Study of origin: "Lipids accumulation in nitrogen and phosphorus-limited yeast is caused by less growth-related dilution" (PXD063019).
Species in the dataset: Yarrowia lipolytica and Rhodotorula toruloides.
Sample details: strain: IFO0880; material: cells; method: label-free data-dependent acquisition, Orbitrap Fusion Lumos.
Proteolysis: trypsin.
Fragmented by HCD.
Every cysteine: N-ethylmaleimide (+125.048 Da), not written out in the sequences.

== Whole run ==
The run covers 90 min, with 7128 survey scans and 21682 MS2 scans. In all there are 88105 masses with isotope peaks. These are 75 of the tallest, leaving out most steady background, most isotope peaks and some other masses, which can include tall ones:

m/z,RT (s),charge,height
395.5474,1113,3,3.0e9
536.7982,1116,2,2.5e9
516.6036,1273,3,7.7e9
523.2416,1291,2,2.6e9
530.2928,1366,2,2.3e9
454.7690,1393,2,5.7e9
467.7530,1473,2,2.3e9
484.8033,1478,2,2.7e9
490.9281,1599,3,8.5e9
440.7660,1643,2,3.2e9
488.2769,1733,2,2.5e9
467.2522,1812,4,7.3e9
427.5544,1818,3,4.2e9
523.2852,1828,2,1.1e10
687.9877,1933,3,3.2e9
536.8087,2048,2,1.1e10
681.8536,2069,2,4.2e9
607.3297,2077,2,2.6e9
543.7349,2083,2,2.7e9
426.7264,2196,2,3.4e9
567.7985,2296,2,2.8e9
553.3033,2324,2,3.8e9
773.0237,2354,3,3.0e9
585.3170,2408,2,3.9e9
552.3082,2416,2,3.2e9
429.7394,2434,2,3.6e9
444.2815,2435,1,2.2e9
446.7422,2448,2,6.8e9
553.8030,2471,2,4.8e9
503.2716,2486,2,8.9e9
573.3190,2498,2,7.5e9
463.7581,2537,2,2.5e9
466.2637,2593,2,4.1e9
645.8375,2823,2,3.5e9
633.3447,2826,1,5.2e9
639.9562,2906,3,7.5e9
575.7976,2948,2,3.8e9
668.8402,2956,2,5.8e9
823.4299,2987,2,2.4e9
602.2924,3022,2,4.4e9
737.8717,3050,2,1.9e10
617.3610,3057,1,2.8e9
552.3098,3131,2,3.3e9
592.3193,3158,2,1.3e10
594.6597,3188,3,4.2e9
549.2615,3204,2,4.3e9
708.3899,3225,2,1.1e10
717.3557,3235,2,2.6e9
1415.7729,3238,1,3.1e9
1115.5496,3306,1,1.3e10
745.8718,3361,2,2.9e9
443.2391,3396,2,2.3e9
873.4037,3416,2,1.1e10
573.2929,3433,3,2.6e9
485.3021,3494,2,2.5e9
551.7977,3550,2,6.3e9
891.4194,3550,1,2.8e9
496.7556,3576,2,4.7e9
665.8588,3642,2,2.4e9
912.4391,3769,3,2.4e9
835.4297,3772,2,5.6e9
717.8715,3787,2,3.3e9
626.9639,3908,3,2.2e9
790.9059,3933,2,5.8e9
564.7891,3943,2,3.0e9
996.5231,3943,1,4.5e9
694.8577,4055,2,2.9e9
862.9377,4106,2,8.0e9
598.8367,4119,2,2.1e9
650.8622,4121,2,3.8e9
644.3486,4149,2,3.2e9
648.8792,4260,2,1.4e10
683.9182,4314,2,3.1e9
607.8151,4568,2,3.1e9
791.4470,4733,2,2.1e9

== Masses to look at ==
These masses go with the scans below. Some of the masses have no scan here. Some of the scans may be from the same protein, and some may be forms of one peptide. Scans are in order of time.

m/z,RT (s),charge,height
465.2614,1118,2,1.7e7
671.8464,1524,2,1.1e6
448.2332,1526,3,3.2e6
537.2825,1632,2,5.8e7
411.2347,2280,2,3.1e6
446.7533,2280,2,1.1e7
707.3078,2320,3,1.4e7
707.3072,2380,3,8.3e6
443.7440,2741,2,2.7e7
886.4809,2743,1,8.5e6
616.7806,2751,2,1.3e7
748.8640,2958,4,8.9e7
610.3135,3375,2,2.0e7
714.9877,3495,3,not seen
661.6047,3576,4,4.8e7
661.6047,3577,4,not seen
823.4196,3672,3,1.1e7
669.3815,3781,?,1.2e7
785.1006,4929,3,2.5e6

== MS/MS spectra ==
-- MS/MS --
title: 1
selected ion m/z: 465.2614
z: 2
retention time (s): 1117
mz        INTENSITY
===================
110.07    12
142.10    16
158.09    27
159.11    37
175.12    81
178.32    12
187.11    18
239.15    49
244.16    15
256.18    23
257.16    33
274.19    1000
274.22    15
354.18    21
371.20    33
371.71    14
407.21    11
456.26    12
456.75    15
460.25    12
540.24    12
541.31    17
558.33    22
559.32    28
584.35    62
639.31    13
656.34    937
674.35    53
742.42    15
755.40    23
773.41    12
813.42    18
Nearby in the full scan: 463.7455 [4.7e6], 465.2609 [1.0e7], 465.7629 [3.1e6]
Proposed sequence: VRDVADVR
Match probability: 0.99
Peak identities: [(274.19, "y2"), (656.34, "b6"), (175.12, "y1"), (674.35, "y6"), (239.15, "b2-NH3"), (371.20, "b3"), (257.16, "y2-NH3"), (559.32, "y5"), (158.09, "y1-NH3"), (256.18, "b2"), (755.40, "b7"), (354.18, "b3-NH3"), (813.42, "y7-NH3"), (541.31, "b5"), (456.75, "prec-NH3^2"), (639.31, "b6-NH3"), (456.26, "prec-H2O^2"), (460.25, "y4"), (407.21, "y7-NH3^2")]

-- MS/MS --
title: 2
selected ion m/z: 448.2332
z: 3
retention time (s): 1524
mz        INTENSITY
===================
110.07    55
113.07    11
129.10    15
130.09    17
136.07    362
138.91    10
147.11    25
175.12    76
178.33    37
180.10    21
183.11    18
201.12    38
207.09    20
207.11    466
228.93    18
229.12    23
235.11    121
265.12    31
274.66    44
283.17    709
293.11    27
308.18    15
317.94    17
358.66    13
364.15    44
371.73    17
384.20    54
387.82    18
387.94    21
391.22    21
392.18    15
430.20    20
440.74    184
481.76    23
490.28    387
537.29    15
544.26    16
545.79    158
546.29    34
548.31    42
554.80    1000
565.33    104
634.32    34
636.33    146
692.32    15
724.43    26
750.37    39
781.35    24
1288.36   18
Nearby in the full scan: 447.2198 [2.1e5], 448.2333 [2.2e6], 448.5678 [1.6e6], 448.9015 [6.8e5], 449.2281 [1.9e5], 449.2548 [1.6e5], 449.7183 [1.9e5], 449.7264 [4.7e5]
Proposed sequence: AYEVLSDPHRR
Match probability: 0.99
Peak identities: [(554.80, "y9^2"), (283.17, "y4^2"), (207.11, "a2"), (490.28, "y8^2"), (136.07, "immonium Y"), (440.74, "y7^2"), (545.79, "y9-H2O^2"), (636.33, "y10^2"), (235.11, "b2"), (565.33, "y4"), (175.12, "y1"), (110.07, "immonium H"), (384.20, "y6^2"), (274.66, "y4-NH3^2"), (364.15, "b3"), (548.31, "y4-NH3"), (750.37, "y6-NH3"), (201.12, "LS internal"), (546.29, "y9-NH3^2"), (265.12, "YE-CO internal"), (293.11, "YE internal"), (481.76, "y8-NH3^2"), (229.12, "EV internal"), (391.22, "PHR internal"), (183.11, "LS-H2O internal"), (392.18, "YEV internal")]

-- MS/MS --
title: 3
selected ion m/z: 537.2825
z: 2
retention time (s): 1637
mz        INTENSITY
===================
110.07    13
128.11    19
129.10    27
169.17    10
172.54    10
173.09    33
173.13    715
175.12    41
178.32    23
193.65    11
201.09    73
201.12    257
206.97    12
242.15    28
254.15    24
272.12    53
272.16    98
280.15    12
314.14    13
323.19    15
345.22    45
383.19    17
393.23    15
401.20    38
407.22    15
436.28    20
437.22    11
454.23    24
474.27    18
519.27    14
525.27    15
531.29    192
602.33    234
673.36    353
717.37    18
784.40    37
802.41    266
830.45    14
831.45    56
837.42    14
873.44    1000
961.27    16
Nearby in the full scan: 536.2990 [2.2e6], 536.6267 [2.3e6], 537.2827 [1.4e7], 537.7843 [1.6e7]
Proposed sequence: TVAEAAGEAVR
Match probability: 0.99
Peak identities: [(873.44, "y9"), (173.13, "a2"), (673.36, "y7"), (802.41, "y8"), (201.12, "b2"), (602.33, "y6"), (531.29, "y5"), (272.16, "b3"), (201.09, "AE internal"), (272.12, "AEA internal"), (345.22, "y3"), (175.12, "y1"), (401.20, "b4"), (784.40, "y8-H2O"), (173.09, "AE-CO internal"), (254.15, "b3-H2O"), (454.23, "b5-H2O"), (474.27, "y4"), (383.19, "b4-H2O"), (525.27, "b6-H2O"), (437.22, "y9^2")]

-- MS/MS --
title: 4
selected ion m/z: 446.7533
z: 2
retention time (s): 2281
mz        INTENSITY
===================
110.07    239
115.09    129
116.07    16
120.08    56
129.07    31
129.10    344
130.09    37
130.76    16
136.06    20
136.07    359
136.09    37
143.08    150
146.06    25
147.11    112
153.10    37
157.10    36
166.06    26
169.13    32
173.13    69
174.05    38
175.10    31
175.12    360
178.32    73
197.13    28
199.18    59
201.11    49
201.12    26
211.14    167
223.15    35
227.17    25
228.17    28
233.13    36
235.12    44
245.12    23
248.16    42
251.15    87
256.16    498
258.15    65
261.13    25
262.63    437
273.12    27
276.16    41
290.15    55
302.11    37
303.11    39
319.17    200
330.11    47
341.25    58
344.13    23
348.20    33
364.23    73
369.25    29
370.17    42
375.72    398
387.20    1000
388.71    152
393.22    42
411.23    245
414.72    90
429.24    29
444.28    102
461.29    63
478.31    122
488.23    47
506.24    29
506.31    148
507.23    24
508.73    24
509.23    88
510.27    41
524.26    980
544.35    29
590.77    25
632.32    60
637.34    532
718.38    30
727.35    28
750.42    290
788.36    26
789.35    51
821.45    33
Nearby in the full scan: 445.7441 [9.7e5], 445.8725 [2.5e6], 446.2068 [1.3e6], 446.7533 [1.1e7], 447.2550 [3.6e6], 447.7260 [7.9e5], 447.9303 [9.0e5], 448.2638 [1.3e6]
Proposed sequence: AALLHPDR
Match probability: 0.99
Peak identities: [(387.20, "y3"), (524.26, "y4"), (637.34, "y5"), (256.16, "b3"), (262.63, "y4^2"), (375.72, "y6^2"), (175.12, "y1"), (750.42, "y6"), (411.23, "y7^2"), (110.07, "immonium H"), (319.17, "y5^2"), (143.08, "b2"), (506.31, "b5"), (115.09, "a2"), (478.31, "a5"), (251.15, "LH internal"), (364.23, "LLH internal"), (461.29, "LLHP internal"), (199.18, "LL-CO internal"), (341.25, "a4"), (290.15, "y2"), (235.12, "HP internal"), (370.17, "y3-NH3"), (223.15, "LH-CO internal"), (821.45, "y7"), (348.20, "LHP internal"), (369.25, "b4"), (228.17, "a3"), (273.12, "y2-NH3"), (227.17, "LL internal"), (507.23, "y4-NH3")]

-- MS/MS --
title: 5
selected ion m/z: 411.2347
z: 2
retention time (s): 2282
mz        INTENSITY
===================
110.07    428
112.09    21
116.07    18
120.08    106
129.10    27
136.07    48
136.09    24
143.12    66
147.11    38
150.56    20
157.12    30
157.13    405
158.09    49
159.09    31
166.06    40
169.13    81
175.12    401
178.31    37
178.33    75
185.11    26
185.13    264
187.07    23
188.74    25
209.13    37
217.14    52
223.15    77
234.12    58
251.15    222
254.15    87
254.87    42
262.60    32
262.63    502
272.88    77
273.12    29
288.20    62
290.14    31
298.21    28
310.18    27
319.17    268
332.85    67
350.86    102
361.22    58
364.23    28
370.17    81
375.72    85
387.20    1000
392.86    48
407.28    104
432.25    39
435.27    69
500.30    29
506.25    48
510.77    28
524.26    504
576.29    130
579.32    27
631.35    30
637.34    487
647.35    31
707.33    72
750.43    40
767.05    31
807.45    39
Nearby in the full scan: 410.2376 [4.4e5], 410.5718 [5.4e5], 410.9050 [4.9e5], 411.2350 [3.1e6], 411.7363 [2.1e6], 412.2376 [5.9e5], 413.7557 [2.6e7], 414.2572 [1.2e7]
Proposed sequence: ALLHPDR
Match probability: 0.50
Next best: AILHPDR - 0.50
Peak identities, assuming the first: [(387.20, "y3"), (524.26, "y4"), (262.63, "y4^2"), (637.34, "y5"), (110.07, "immonium H"), (157.13, "a2"), (175.12, "y1"), (319.17, "y5^2"), (185.13, "b2"), (251.15, "LH internal"), (407.28, "a4"), (375.72, "y6^2"), (370.17, "y3-NH3"), (223.15, "LH-CO internal"), (435.27, "b4"), (158.09, "y1-NH3"), (506.25, "y4-H2O"), (750.43, "y6"), (647.35, "b6"), (290.14, "y2"), (273.12, "y2-NH3"), (364.23, "LLH internal"), (298.21, "b3"), (112.09, "immonium R-NH3")]

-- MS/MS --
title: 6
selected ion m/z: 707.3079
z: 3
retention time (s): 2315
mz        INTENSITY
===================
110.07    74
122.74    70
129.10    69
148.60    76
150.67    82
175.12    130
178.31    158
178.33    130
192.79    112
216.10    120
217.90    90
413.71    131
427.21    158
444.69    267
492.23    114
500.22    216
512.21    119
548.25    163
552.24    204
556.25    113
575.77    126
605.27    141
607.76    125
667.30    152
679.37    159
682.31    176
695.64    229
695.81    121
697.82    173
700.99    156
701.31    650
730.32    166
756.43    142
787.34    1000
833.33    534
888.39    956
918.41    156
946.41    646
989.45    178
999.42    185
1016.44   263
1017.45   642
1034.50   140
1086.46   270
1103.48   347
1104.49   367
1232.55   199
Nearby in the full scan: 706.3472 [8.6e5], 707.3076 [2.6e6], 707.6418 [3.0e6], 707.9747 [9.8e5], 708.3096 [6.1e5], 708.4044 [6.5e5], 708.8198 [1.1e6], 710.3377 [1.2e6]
Proposed sequence: ERFDGCLASQTGSSEHDR
Match probability: 0.98
Peak identities: [(787.34, "y7"), (888.39, "y8"), (701.31, "prec-H2O^3"), (946.41, "b7"), (1017.45, "b8"), (833.33, "b6"), (1104.49, "b9"), (1103.48, "y10"), (1086.46, "b9-H2O"), (444.69, "y8^2"), (1016.44, "y9"), (500.22, "b8-H2O^2"), (552.24, "y10^2"), (1232.55, "b10"), (999.42, "y9-NH3"), (989.45, "a8"), (730.32, "y6"), (548.25, "b4"), (427.21, "y3"), (667.30, "b11^2"), (605.27, "b5"), (175.12, "y1"), (607.76, "b10-H2O^2"), (695.81, "b12^2"), (216.10, "SQ internal"), (556.25, "y4"), (110.07, "immonium H")]

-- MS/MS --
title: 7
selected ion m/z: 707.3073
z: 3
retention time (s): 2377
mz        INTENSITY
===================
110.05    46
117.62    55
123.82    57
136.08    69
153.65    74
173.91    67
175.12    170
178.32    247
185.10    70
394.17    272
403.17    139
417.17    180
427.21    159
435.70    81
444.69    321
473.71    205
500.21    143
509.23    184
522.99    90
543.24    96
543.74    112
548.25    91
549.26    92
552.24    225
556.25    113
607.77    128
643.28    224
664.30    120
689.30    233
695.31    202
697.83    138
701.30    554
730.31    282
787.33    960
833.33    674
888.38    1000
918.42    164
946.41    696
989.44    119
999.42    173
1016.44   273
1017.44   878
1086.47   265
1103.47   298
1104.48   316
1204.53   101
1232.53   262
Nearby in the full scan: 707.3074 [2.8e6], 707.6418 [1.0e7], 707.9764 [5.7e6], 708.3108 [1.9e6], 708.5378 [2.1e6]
The same precursor as scan 6. Shared peaks include scan 6's y4, y6, y7, y8, y8^2, y9, y10 and y10^2.
Proposed sequence: ERFDGCLASQTGSSEHDR
Match probability: 0.98
Peak identities: [(888.38, "y8"), (787.33, "y7"), (1017.44, "b8"), (946.41, "b7"), (833.33, "b6"), (701.30, "prec-H2O^3"), (444.69, "y8^2"), (1104.48, "b9"), (1103.47, "y10"), (730.31, "y6"), (1016.44, "y9"), (394.17, "y7^2"), (1086.47, "b9-H2O"), (1232.53, "b10"), (552.24, "y10^2"), (643.28, "y5"), (473.71, "b7^2"), (509.23, "b8^2"), (417.17, "b6^2"), (175.12, "y1"), (918.42, "a7"), (427.21, "y3"), (500.21, "b8-H2O^2"), (607.77, "b10-H2O^2"), (556.25, "y4"), (543.74, "b9-H2O^2"), (543.24, "y10-H2O^2"), (548.25, "b4")]

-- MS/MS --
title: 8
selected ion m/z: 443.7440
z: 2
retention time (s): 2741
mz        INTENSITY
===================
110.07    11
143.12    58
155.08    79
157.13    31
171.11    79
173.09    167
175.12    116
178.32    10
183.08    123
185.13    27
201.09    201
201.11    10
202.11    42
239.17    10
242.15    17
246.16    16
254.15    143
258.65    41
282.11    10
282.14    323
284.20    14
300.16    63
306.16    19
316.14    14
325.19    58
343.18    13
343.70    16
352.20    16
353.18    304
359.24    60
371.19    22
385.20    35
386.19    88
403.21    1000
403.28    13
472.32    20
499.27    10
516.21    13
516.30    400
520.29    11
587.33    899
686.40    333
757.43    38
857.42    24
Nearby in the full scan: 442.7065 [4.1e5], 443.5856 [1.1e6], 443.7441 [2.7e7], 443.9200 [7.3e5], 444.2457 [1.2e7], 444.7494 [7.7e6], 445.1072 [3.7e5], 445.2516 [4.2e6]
Proposed sequence: EAVALPMR
Match probability: 0.99
Peak identities: [(403.21, "y3"), (587.33, "y5"), (516.30, "y4"), (686.40, "y6"), (282.14, "b3-H2O"), (353.18, "b4-H2O"), (201.09, "b2"), (173.09, "a2"), (183.08, "b2-H2O"), (175.12, "y1"), (386.19, "y3-NH3"), (171.11, "AV internal"), (300.16, "b3"), (143.12, "AV-CO internal"), (258.65, "y4^2"), (757.43, "y7"), (385.20, "y3-H2O"), (157.13, "AL-CO internal"), (185.13, "AL internal"), (371.19, "b4"), (306.16, "y2"), (242.15, "AVA internal"), (343.70, "y6^2"), (284.20, "VAL internal"), (499.27, "y4-NH3")]

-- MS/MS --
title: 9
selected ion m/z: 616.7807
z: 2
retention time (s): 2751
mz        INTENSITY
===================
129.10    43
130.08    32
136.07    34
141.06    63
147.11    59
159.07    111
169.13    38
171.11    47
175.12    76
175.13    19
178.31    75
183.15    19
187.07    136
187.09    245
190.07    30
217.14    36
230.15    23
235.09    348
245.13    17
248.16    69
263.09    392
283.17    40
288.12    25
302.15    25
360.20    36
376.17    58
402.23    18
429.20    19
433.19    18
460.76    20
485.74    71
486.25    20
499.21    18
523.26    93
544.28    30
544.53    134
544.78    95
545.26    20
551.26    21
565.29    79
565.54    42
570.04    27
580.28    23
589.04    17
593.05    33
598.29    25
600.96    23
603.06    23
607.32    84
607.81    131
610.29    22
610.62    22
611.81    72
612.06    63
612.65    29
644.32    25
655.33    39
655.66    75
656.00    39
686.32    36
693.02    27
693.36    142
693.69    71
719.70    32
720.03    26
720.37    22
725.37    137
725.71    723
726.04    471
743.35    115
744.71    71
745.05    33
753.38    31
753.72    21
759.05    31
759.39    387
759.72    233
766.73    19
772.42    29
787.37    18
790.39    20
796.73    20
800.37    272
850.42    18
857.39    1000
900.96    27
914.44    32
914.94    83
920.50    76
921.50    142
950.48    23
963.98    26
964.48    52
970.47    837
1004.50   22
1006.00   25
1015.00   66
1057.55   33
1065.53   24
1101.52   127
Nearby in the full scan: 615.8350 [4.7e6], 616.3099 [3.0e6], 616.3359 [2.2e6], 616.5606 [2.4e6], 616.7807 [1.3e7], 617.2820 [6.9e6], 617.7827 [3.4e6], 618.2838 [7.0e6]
Proposed sequence: no confident match

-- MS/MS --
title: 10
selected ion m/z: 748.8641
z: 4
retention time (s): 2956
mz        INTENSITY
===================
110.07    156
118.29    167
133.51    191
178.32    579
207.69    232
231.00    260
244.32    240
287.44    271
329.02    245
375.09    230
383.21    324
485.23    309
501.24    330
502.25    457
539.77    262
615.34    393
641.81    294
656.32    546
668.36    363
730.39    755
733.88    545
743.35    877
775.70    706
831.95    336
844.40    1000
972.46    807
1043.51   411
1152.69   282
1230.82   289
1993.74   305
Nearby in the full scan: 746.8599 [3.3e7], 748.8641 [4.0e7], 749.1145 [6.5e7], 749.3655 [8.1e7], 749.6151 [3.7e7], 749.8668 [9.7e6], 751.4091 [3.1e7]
Proposed sequence: APEGISLPPPPHSDAPVTGEAGATSGSAHER
Match probability: 0.60
Next best: something unlisted - 0.40
Peak identities: [(844.40, "y8"), (743.35, "y7"), (972.46, "y10"), (775.70, "y24^3"), (656.32, "y6"), (733.88, "b15^2"), (1043.51, "y11"), (668.36, "b7"), (831.95, "b17^2"), (110.07, "immonium H")]

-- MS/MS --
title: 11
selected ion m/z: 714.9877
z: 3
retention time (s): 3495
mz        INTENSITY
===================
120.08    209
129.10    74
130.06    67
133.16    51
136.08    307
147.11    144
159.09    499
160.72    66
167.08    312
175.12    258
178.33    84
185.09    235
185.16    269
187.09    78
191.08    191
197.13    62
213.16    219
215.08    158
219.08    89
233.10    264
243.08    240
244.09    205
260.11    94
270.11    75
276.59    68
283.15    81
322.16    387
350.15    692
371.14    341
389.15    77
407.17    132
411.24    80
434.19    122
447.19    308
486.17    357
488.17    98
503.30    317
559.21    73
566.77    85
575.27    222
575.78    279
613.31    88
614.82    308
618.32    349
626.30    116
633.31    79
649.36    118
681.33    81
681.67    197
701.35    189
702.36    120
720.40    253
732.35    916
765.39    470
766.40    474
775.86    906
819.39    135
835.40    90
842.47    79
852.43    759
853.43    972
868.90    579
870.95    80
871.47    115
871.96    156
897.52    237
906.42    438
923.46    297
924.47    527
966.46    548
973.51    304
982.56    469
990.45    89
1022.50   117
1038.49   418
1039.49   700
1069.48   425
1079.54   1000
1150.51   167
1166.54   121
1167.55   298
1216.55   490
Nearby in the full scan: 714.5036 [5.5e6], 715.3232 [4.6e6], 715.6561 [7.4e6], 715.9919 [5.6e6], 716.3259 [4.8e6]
Proposed sequence: YGWWSPDYDPSRPSASGSK
Match probability: 0.90
Peak identities: [(732.35, "y14^2"), (775.86, "y15^2"), (868.90, "y16^2"), (159.09, "immonium W"), (136.08, "immonium Y"), (973.51, "y10"), (147.11, "y1"), (407.17, "b3"), (626.30, "y12^2"), (990.45, "y18^2"), (633.31, "y7"), (129.10, "y1-H2O")]

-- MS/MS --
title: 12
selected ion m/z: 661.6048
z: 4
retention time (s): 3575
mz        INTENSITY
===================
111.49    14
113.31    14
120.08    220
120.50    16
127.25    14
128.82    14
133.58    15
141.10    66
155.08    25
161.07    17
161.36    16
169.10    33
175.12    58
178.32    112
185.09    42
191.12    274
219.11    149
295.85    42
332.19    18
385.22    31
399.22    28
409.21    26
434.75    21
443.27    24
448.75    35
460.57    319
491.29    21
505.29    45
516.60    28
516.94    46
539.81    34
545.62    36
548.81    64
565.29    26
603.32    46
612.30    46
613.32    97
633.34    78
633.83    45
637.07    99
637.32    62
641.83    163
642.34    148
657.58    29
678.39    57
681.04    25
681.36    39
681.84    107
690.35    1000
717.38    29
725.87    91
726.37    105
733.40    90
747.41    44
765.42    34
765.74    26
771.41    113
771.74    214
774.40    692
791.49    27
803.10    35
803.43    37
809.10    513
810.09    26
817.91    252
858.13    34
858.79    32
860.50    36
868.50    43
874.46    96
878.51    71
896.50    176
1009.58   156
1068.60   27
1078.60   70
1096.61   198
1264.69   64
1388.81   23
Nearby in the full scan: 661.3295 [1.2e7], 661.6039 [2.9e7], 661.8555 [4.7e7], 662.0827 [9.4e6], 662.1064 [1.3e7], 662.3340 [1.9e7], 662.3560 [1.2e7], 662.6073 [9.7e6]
Proposed sequence: AFLDRPPVLSPAPGPSEQGPEGLRR
Match probability: 0.99
Peak identities: [(690.35, "y13^2"), (774.40, "y15^2"), (809.10, "y23^3"), (460.57, "y13^3"), (191.12, "a2"), (817.91, "y16^2"), (120.08, "immonium F"), (771.74, "y22^3 M+1"), (1096.61, "b10"), (896.50, "b8"), (641.83, "y12^2"), (1009.58, "b9"), (219.11, "b2"), (771.41, "y22^3"), (681.84, "y13-NH3^2"), (726.37, "y14^2 M+1"), (613.32, "y11^2"), (874.46, "y17^2"), (725.87, "y14^2"), (1078.60, "b10-H2O"), (141.10, "PA-CO internal"), (548.81, "b10^2"), (1264.69, "b12"), (175.12, "y1"), (603.32, "b5"), (516.94, "y15^3 M+1"), (505.29, "b9^2"), (868.50, "a8"), (185.09, "SP internal"), (545.62, "y16^3"), (448.75, "b8^2"), (858.13, "y24^3"), (539.81, "b10-H2O^2"), (169.10, "PA internal"), (385.22, "LDR internal"), (516.60, "y15^3"), (399.22, "b7^2"), (409.21, "y11^3"), (155.08, "PG internal"), (681.04, "y20^3")]

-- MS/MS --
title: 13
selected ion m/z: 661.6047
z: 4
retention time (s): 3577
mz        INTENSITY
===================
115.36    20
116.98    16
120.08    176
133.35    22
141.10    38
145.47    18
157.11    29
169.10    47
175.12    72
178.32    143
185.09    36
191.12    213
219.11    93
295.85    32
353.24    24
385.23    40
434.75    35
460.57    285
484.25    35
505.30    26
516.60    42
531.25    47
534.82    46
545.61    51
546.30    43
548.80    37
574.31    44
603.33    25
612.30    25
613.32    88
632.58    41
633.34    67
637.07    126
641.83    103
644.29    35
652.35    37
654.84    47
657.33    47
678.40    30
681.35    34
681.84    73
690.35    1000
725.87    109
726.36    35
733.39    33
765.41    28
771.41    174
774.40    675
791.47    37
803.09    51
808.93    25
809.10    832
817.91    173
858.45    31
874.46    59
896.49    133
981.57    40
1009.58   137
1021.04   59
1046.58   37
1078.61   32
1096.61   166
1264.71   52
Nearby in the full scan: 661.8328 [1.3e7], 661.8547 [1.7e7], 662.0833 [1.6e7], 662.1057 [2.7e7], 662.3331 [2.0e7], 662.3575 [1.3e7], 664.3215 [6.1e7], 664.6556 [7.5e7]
The same precursor as scan 12 and at about the same time. Shared peaks include scan 12's y14^2, y15^2, y15^3, y16^2, y16^3, y17^2, y22^3 and y23^3.
Proposed sequence: AFLDRPPVLSPAPGPSEQGPEGLRR
Match probability: 0.90
Peak identities: [(690.35, "y13^2"), (809.10, "y23^3"), (774.40, "y15^2"), (460.57, "y13^3"), (191.12, "a2"), (120.08, "immonium F"), (771.41, "y22^3"), (817.91, "y16^2"), (1096.61, "b10"), (1009.58, "b9"), (896.49, "b8"), (725.87, "y14^2"), (641.83, "y12^2"), (219.11, "b2"), (613.32, "y11^2"), (681.84, "y13-NH3^2"), (175.12, "y1"), (874.46, "y17^2"), (1021.04, "y20^2"), (1264.71, "b12"), (545.61, "y16^3"), (169.10, "PA internal"), (516.60, "y15^3"), (141.10, "PA-CO internal"), (185.09, "SP internal"), (484.25, "y14^3"), (681.35, "y13-H2O^2"), (1078.61, "b10-H2O"), (157.11, "y1-H2O"), (603.33, "b5")]

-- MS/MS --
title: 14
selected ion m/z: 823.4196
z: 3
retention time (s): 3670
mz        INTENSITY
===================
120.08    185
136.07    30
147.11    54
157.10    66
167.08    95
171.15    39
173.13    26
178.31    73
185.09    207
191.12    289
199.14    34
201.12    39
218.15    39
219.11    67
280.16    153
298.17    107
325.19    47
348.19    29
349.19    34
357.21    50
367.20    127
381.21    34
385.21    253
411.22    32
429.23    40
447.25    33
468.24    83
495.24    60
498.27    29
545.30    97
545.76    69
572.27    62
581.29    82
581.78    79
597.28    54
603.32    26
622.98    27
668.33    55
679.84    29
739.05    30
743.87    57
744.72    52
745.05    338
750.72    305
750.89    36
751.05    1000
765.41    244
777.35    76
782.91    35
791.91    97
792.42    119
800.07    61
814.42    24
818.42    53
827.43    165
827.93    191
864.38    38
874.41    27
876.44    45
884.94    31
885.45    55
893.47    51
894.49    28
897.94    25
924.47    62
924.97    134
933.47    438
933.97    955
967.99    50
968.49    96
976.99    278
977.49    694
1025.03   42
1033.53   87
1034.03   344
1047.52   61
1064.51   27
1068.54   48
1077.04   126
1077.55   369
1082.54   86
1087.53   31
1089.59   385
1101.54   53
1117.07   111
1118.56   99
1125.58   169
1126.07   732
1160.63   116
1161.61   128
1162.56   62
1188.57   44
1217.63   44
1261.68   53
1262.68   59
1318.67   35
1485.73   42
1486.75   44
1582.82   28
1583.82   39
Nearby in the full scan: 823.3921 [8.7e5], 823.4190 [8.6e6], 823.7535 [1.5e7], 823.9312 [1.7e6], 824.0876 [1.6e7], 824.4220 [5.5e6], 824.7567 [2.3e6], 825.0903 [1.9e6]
Proposed sequence: AFPSLSPDAPSHTAPVQPSISYAK
Match probability: 0.99
Peak identities: [(933.97, "y18^2 M+1"), (933.47, "y18^2"), (1089.59, "y10"), (750.72, "y22^3"), (191.12, "a2"), (976.99, "y19^2"), (385.21, "PSLS internal"), (765.41, "y7"), (827.93, "y16^2 M+1"), (120.08, "immonium F"), (1125.58, "y22^2"), (827.43, "y16^2"), (280.16, "PSL-H2O internal"), (924.97, "y18-NH3^2"), (1077.04, "y21^2"), (792.42, "y15^2 M+1"), (1160.63, "y11"), (298.17, "PSL internal"), (545.30, "y10^2"), (791.91, "y15^2"), (968.49, "y19-H2O^2 M+1"), (1033.53, "y20^2"), (468.24, "y4"), (219.11, "b2"), (924.47, "y18-H2O^2"), (1262.68, "y12 M+1"), (885.45, "y17^2 M+1"), (147.11, "y1"), (597.28, "PSLSPD internal"), (818.42, "y16-H2O^2"), (1261.68, "y12"), (893.47, "y8"), (967.99, "y19-H2O^2"), (1068.54, "y21-NH3^2"), (325.19, "PVQ internal"), (876.44, "y8-NH3"), (1025.03, "y20-NH3^2"), (1583.82, "y15 M+1"), (218.15, "y2"), (201.12, "y2-NH3"), (782.91, "y15-H2O^2"), (381.21, "y3"), (884.94, "y17^2"), (136.07, "immonium Y"), (498.27, "b5-H2O"), (1582.82, "y15"), (603.32, "b6")]

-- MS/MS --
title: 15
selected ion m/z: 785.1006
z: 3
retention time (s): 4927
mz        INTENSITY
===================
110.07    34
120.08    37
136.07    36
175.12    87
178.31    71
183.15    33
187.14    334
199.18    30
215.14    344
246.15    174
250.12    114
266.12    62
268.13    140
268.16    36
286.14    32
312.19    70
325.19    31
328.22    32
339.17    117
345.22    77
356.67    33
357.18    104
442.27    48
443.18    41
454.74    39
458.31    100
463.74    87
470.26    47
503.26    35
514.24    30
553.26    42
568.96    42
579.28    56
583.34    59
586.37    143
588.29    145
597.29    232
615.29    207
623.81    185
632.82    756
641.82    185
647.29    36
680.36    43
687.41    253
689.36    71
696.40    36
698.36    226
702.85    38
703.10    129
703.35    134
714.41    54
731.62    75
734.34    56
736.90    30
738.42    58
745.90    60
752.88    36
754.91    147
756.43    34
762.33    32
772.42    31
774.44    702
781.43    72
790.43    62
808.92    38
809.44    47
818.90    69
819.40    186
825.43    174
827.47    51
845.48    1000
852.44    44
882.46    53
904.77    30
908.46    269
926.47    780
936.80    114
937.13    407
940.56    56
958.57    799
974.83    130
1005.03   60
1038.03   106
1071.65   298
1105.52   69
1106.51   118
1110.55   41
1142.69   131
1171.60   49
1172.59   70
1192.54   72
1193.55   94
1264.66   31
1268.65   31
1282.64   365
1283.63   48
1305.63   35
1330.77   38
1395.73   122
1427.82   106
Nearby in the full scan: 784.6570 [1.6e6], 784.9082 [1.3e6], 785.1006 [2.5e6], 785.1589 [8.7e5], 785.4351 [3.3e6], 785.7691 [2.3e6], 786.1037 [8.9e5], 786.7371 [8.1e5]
Proposed sequence: HQFTTPLTPSTAILASTQLVAR
Match probability: 0.99
Peak identities: [(845.48, "y8"), (958.57, "y9"), (926.47, "b8"), (632.82, "b12-H2O^2"), (774.44, "y7"), (1282.64, "b12"), (1071.65, "y10"), (908.46, "b8-H2O"), (687.41, "y6"), (597.29, "b11-H2O^2"), (698.36, "b13^2"), (615.29, "b5"), (641.82, "b12^2"), (825.43, "b7"), (246.15, "y2"), (754.91, "b14^2"), (586.37, "y5"), (268.13, "TPS-H2O internal"), (1142.69, "y11"), (1395.73, "b13"), (1427.82, "y14"), (357.18, "PSTA internal"), (458.31, "y4"), (175.12, "y1"), (463.74, "b8^2"), (345.22, "y3"), (781.43, "b15-H2O^2"), (689.36, "b13-H2O^2"), (312.19, "TPL internal"), (790.43, "b15^2"), (266.12, "b2"), (745.90, "b14-H2O^2"), (1005.03, "b19^2"), (583.34, "PSTAIL internal"), (940.56, "y9-H2O"), (714.41, "y14^2"), (827.47, "y8-H2O"), (442.27, "TQLV internal"), (470.26, "PSTAI internal"), (1110.55, "b10"), (454.74, "b8-H2O^2"), (1330.77, "y13"), (120.08, "immonium F"), (503.26, "b9-H2O^2"), (110.07, "immonium H"), (756.43, "y7-H2O"), (356.67, "b6^2"), (286.14, "TPS internal"), (514.24, "b4")]
Probable co-eluting peptide: TLLPTDEYKPGAVLPPHLSPFVDEDEVR [z=4] - b2 215.14, b3 328.22, y5 647.29, y6 762.33, y9 1105.52, y10 1192.54, y11 1305.63

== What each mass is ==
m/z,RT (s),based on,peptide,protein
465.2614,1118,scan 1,VRDVADVR,BY PROTMAP: gi|342321617|gb|EGU13550.1| Proteophosphoglycan ppg4 [Rhodotorula glutinis ATCC 204091] (A0A0K3CMJ6)
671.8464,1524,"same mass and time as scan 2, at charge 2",AYEVLSDPHRR,RHTO0S01e03444g1_1 (A0A061ADI5)
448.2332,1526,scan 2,AYEVLSDPHRR,RHTO0S01e03444g1_1 (A0A061ADI5)
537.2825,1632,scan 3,TVAEAAGEAVR,BY PROTMAP: gi|342321617|gb|EGU13550.1| Proteophosphoglycan ppg4 [Rhodotorula glutinis ATCC 204091] (A0A0K3CMJ6)
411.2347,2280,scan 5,ALLHPDR (I or L uncertain),RHTO0S01e03444g1_1 (A0A061ADI5)
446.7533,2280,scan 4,AALLHPDR,RHTO0S01e03444g1_1 (A0A061ADI5)
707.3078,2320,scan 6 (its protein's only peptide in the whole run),ERFDGCLASQTGSSEHDR,Histidinol-phosphatase (A0A2T0A001) (rests on one peptide)
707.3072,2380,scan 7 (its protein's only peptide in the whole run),ERFDGCLASQTGSSEHDR,Histidinol-phosphatase (A0A2T0A001) (rests on one peptide)
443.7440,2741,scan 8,EAVALPMR,RHTO0S01e03444g1_1 (A0A061ADI5)
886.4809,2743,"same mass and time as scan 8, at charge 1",EAVALPMR,RHTO0S01e03444g1_1 (A0A061ADI5)
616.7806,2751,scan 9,unlabelled,-
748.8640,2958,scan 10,APEGISLPPPPHSDAPVTGEAGATSGSAHER (uncertain),"BY PROTMAP: gi|342321617|gb|EGU13550.1| Proteophosphoglycan ppg4 [Rhodotorula glutinis ATCC 204091] (A0A0K3CMJ6), if the peptide is right"
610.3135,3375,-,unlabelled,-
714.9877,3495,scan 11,YGWWSPDYDPSRPSASGSK,BY PROTMAP: gi|342321617|gb|EGU13550.1| Proteophosphoglycan ppg4 [Rhodotorula glutinis ATCC 204091] (A0A0K3CMJ6)
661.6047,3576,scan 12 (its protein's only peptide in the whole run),AFLDRPPVLSPAPGPSEQGPEGLRR,FGENESH: predicted gene_16.2 protein (A0A0K3CRI9) (rests on one peptide)
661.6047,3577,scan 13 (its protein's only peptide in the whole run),AFLDRPPVLSPAPGPSEQGPEGLRR,FGENESH: predicted gene_16.2 protein (A0A0K3CRI9) (rests on one peptide)
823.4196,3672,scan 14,AFPSLSPDAPSHTAPVQPSISYAK,BY PROTMAP: gi|342321617|gb|EGU13550.1| Proteophosphoglycan ppg4 [Rhodotorula glutinis ATCC 204091] (A0A0K3CMJ6)
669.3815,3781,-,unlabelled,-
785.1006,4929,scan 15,HQFTTPLTPSTAILASTQLVAR,RHTO0S01e03444g1_1 (A0A061ADI5)

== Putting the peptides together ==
- Scans 1, 3, 11 and 14: 4 peptides of BY PROTMAP: gi|342321617|gb|EGU13550.1| Proteophosphoglycan ppg4 [Rhodotorula glutinis ATCC 204091] (FGENESH: predicted gene_8.97, A0A0K3CMJ6). These scans cover residues 15-38, 470-477, 616-634 and 882-892 of its 896 residues. Scan 10 may belong here too.
- Scans 2, 4, 5, 8 and 15: 5 peptides of RHTO0S01e03444g1_1 (RHTO0S_01e03444g, A0A061ADI5). These scans cover residues 73-80, 100-110, 206-227 and 596-603 of its 612 residues.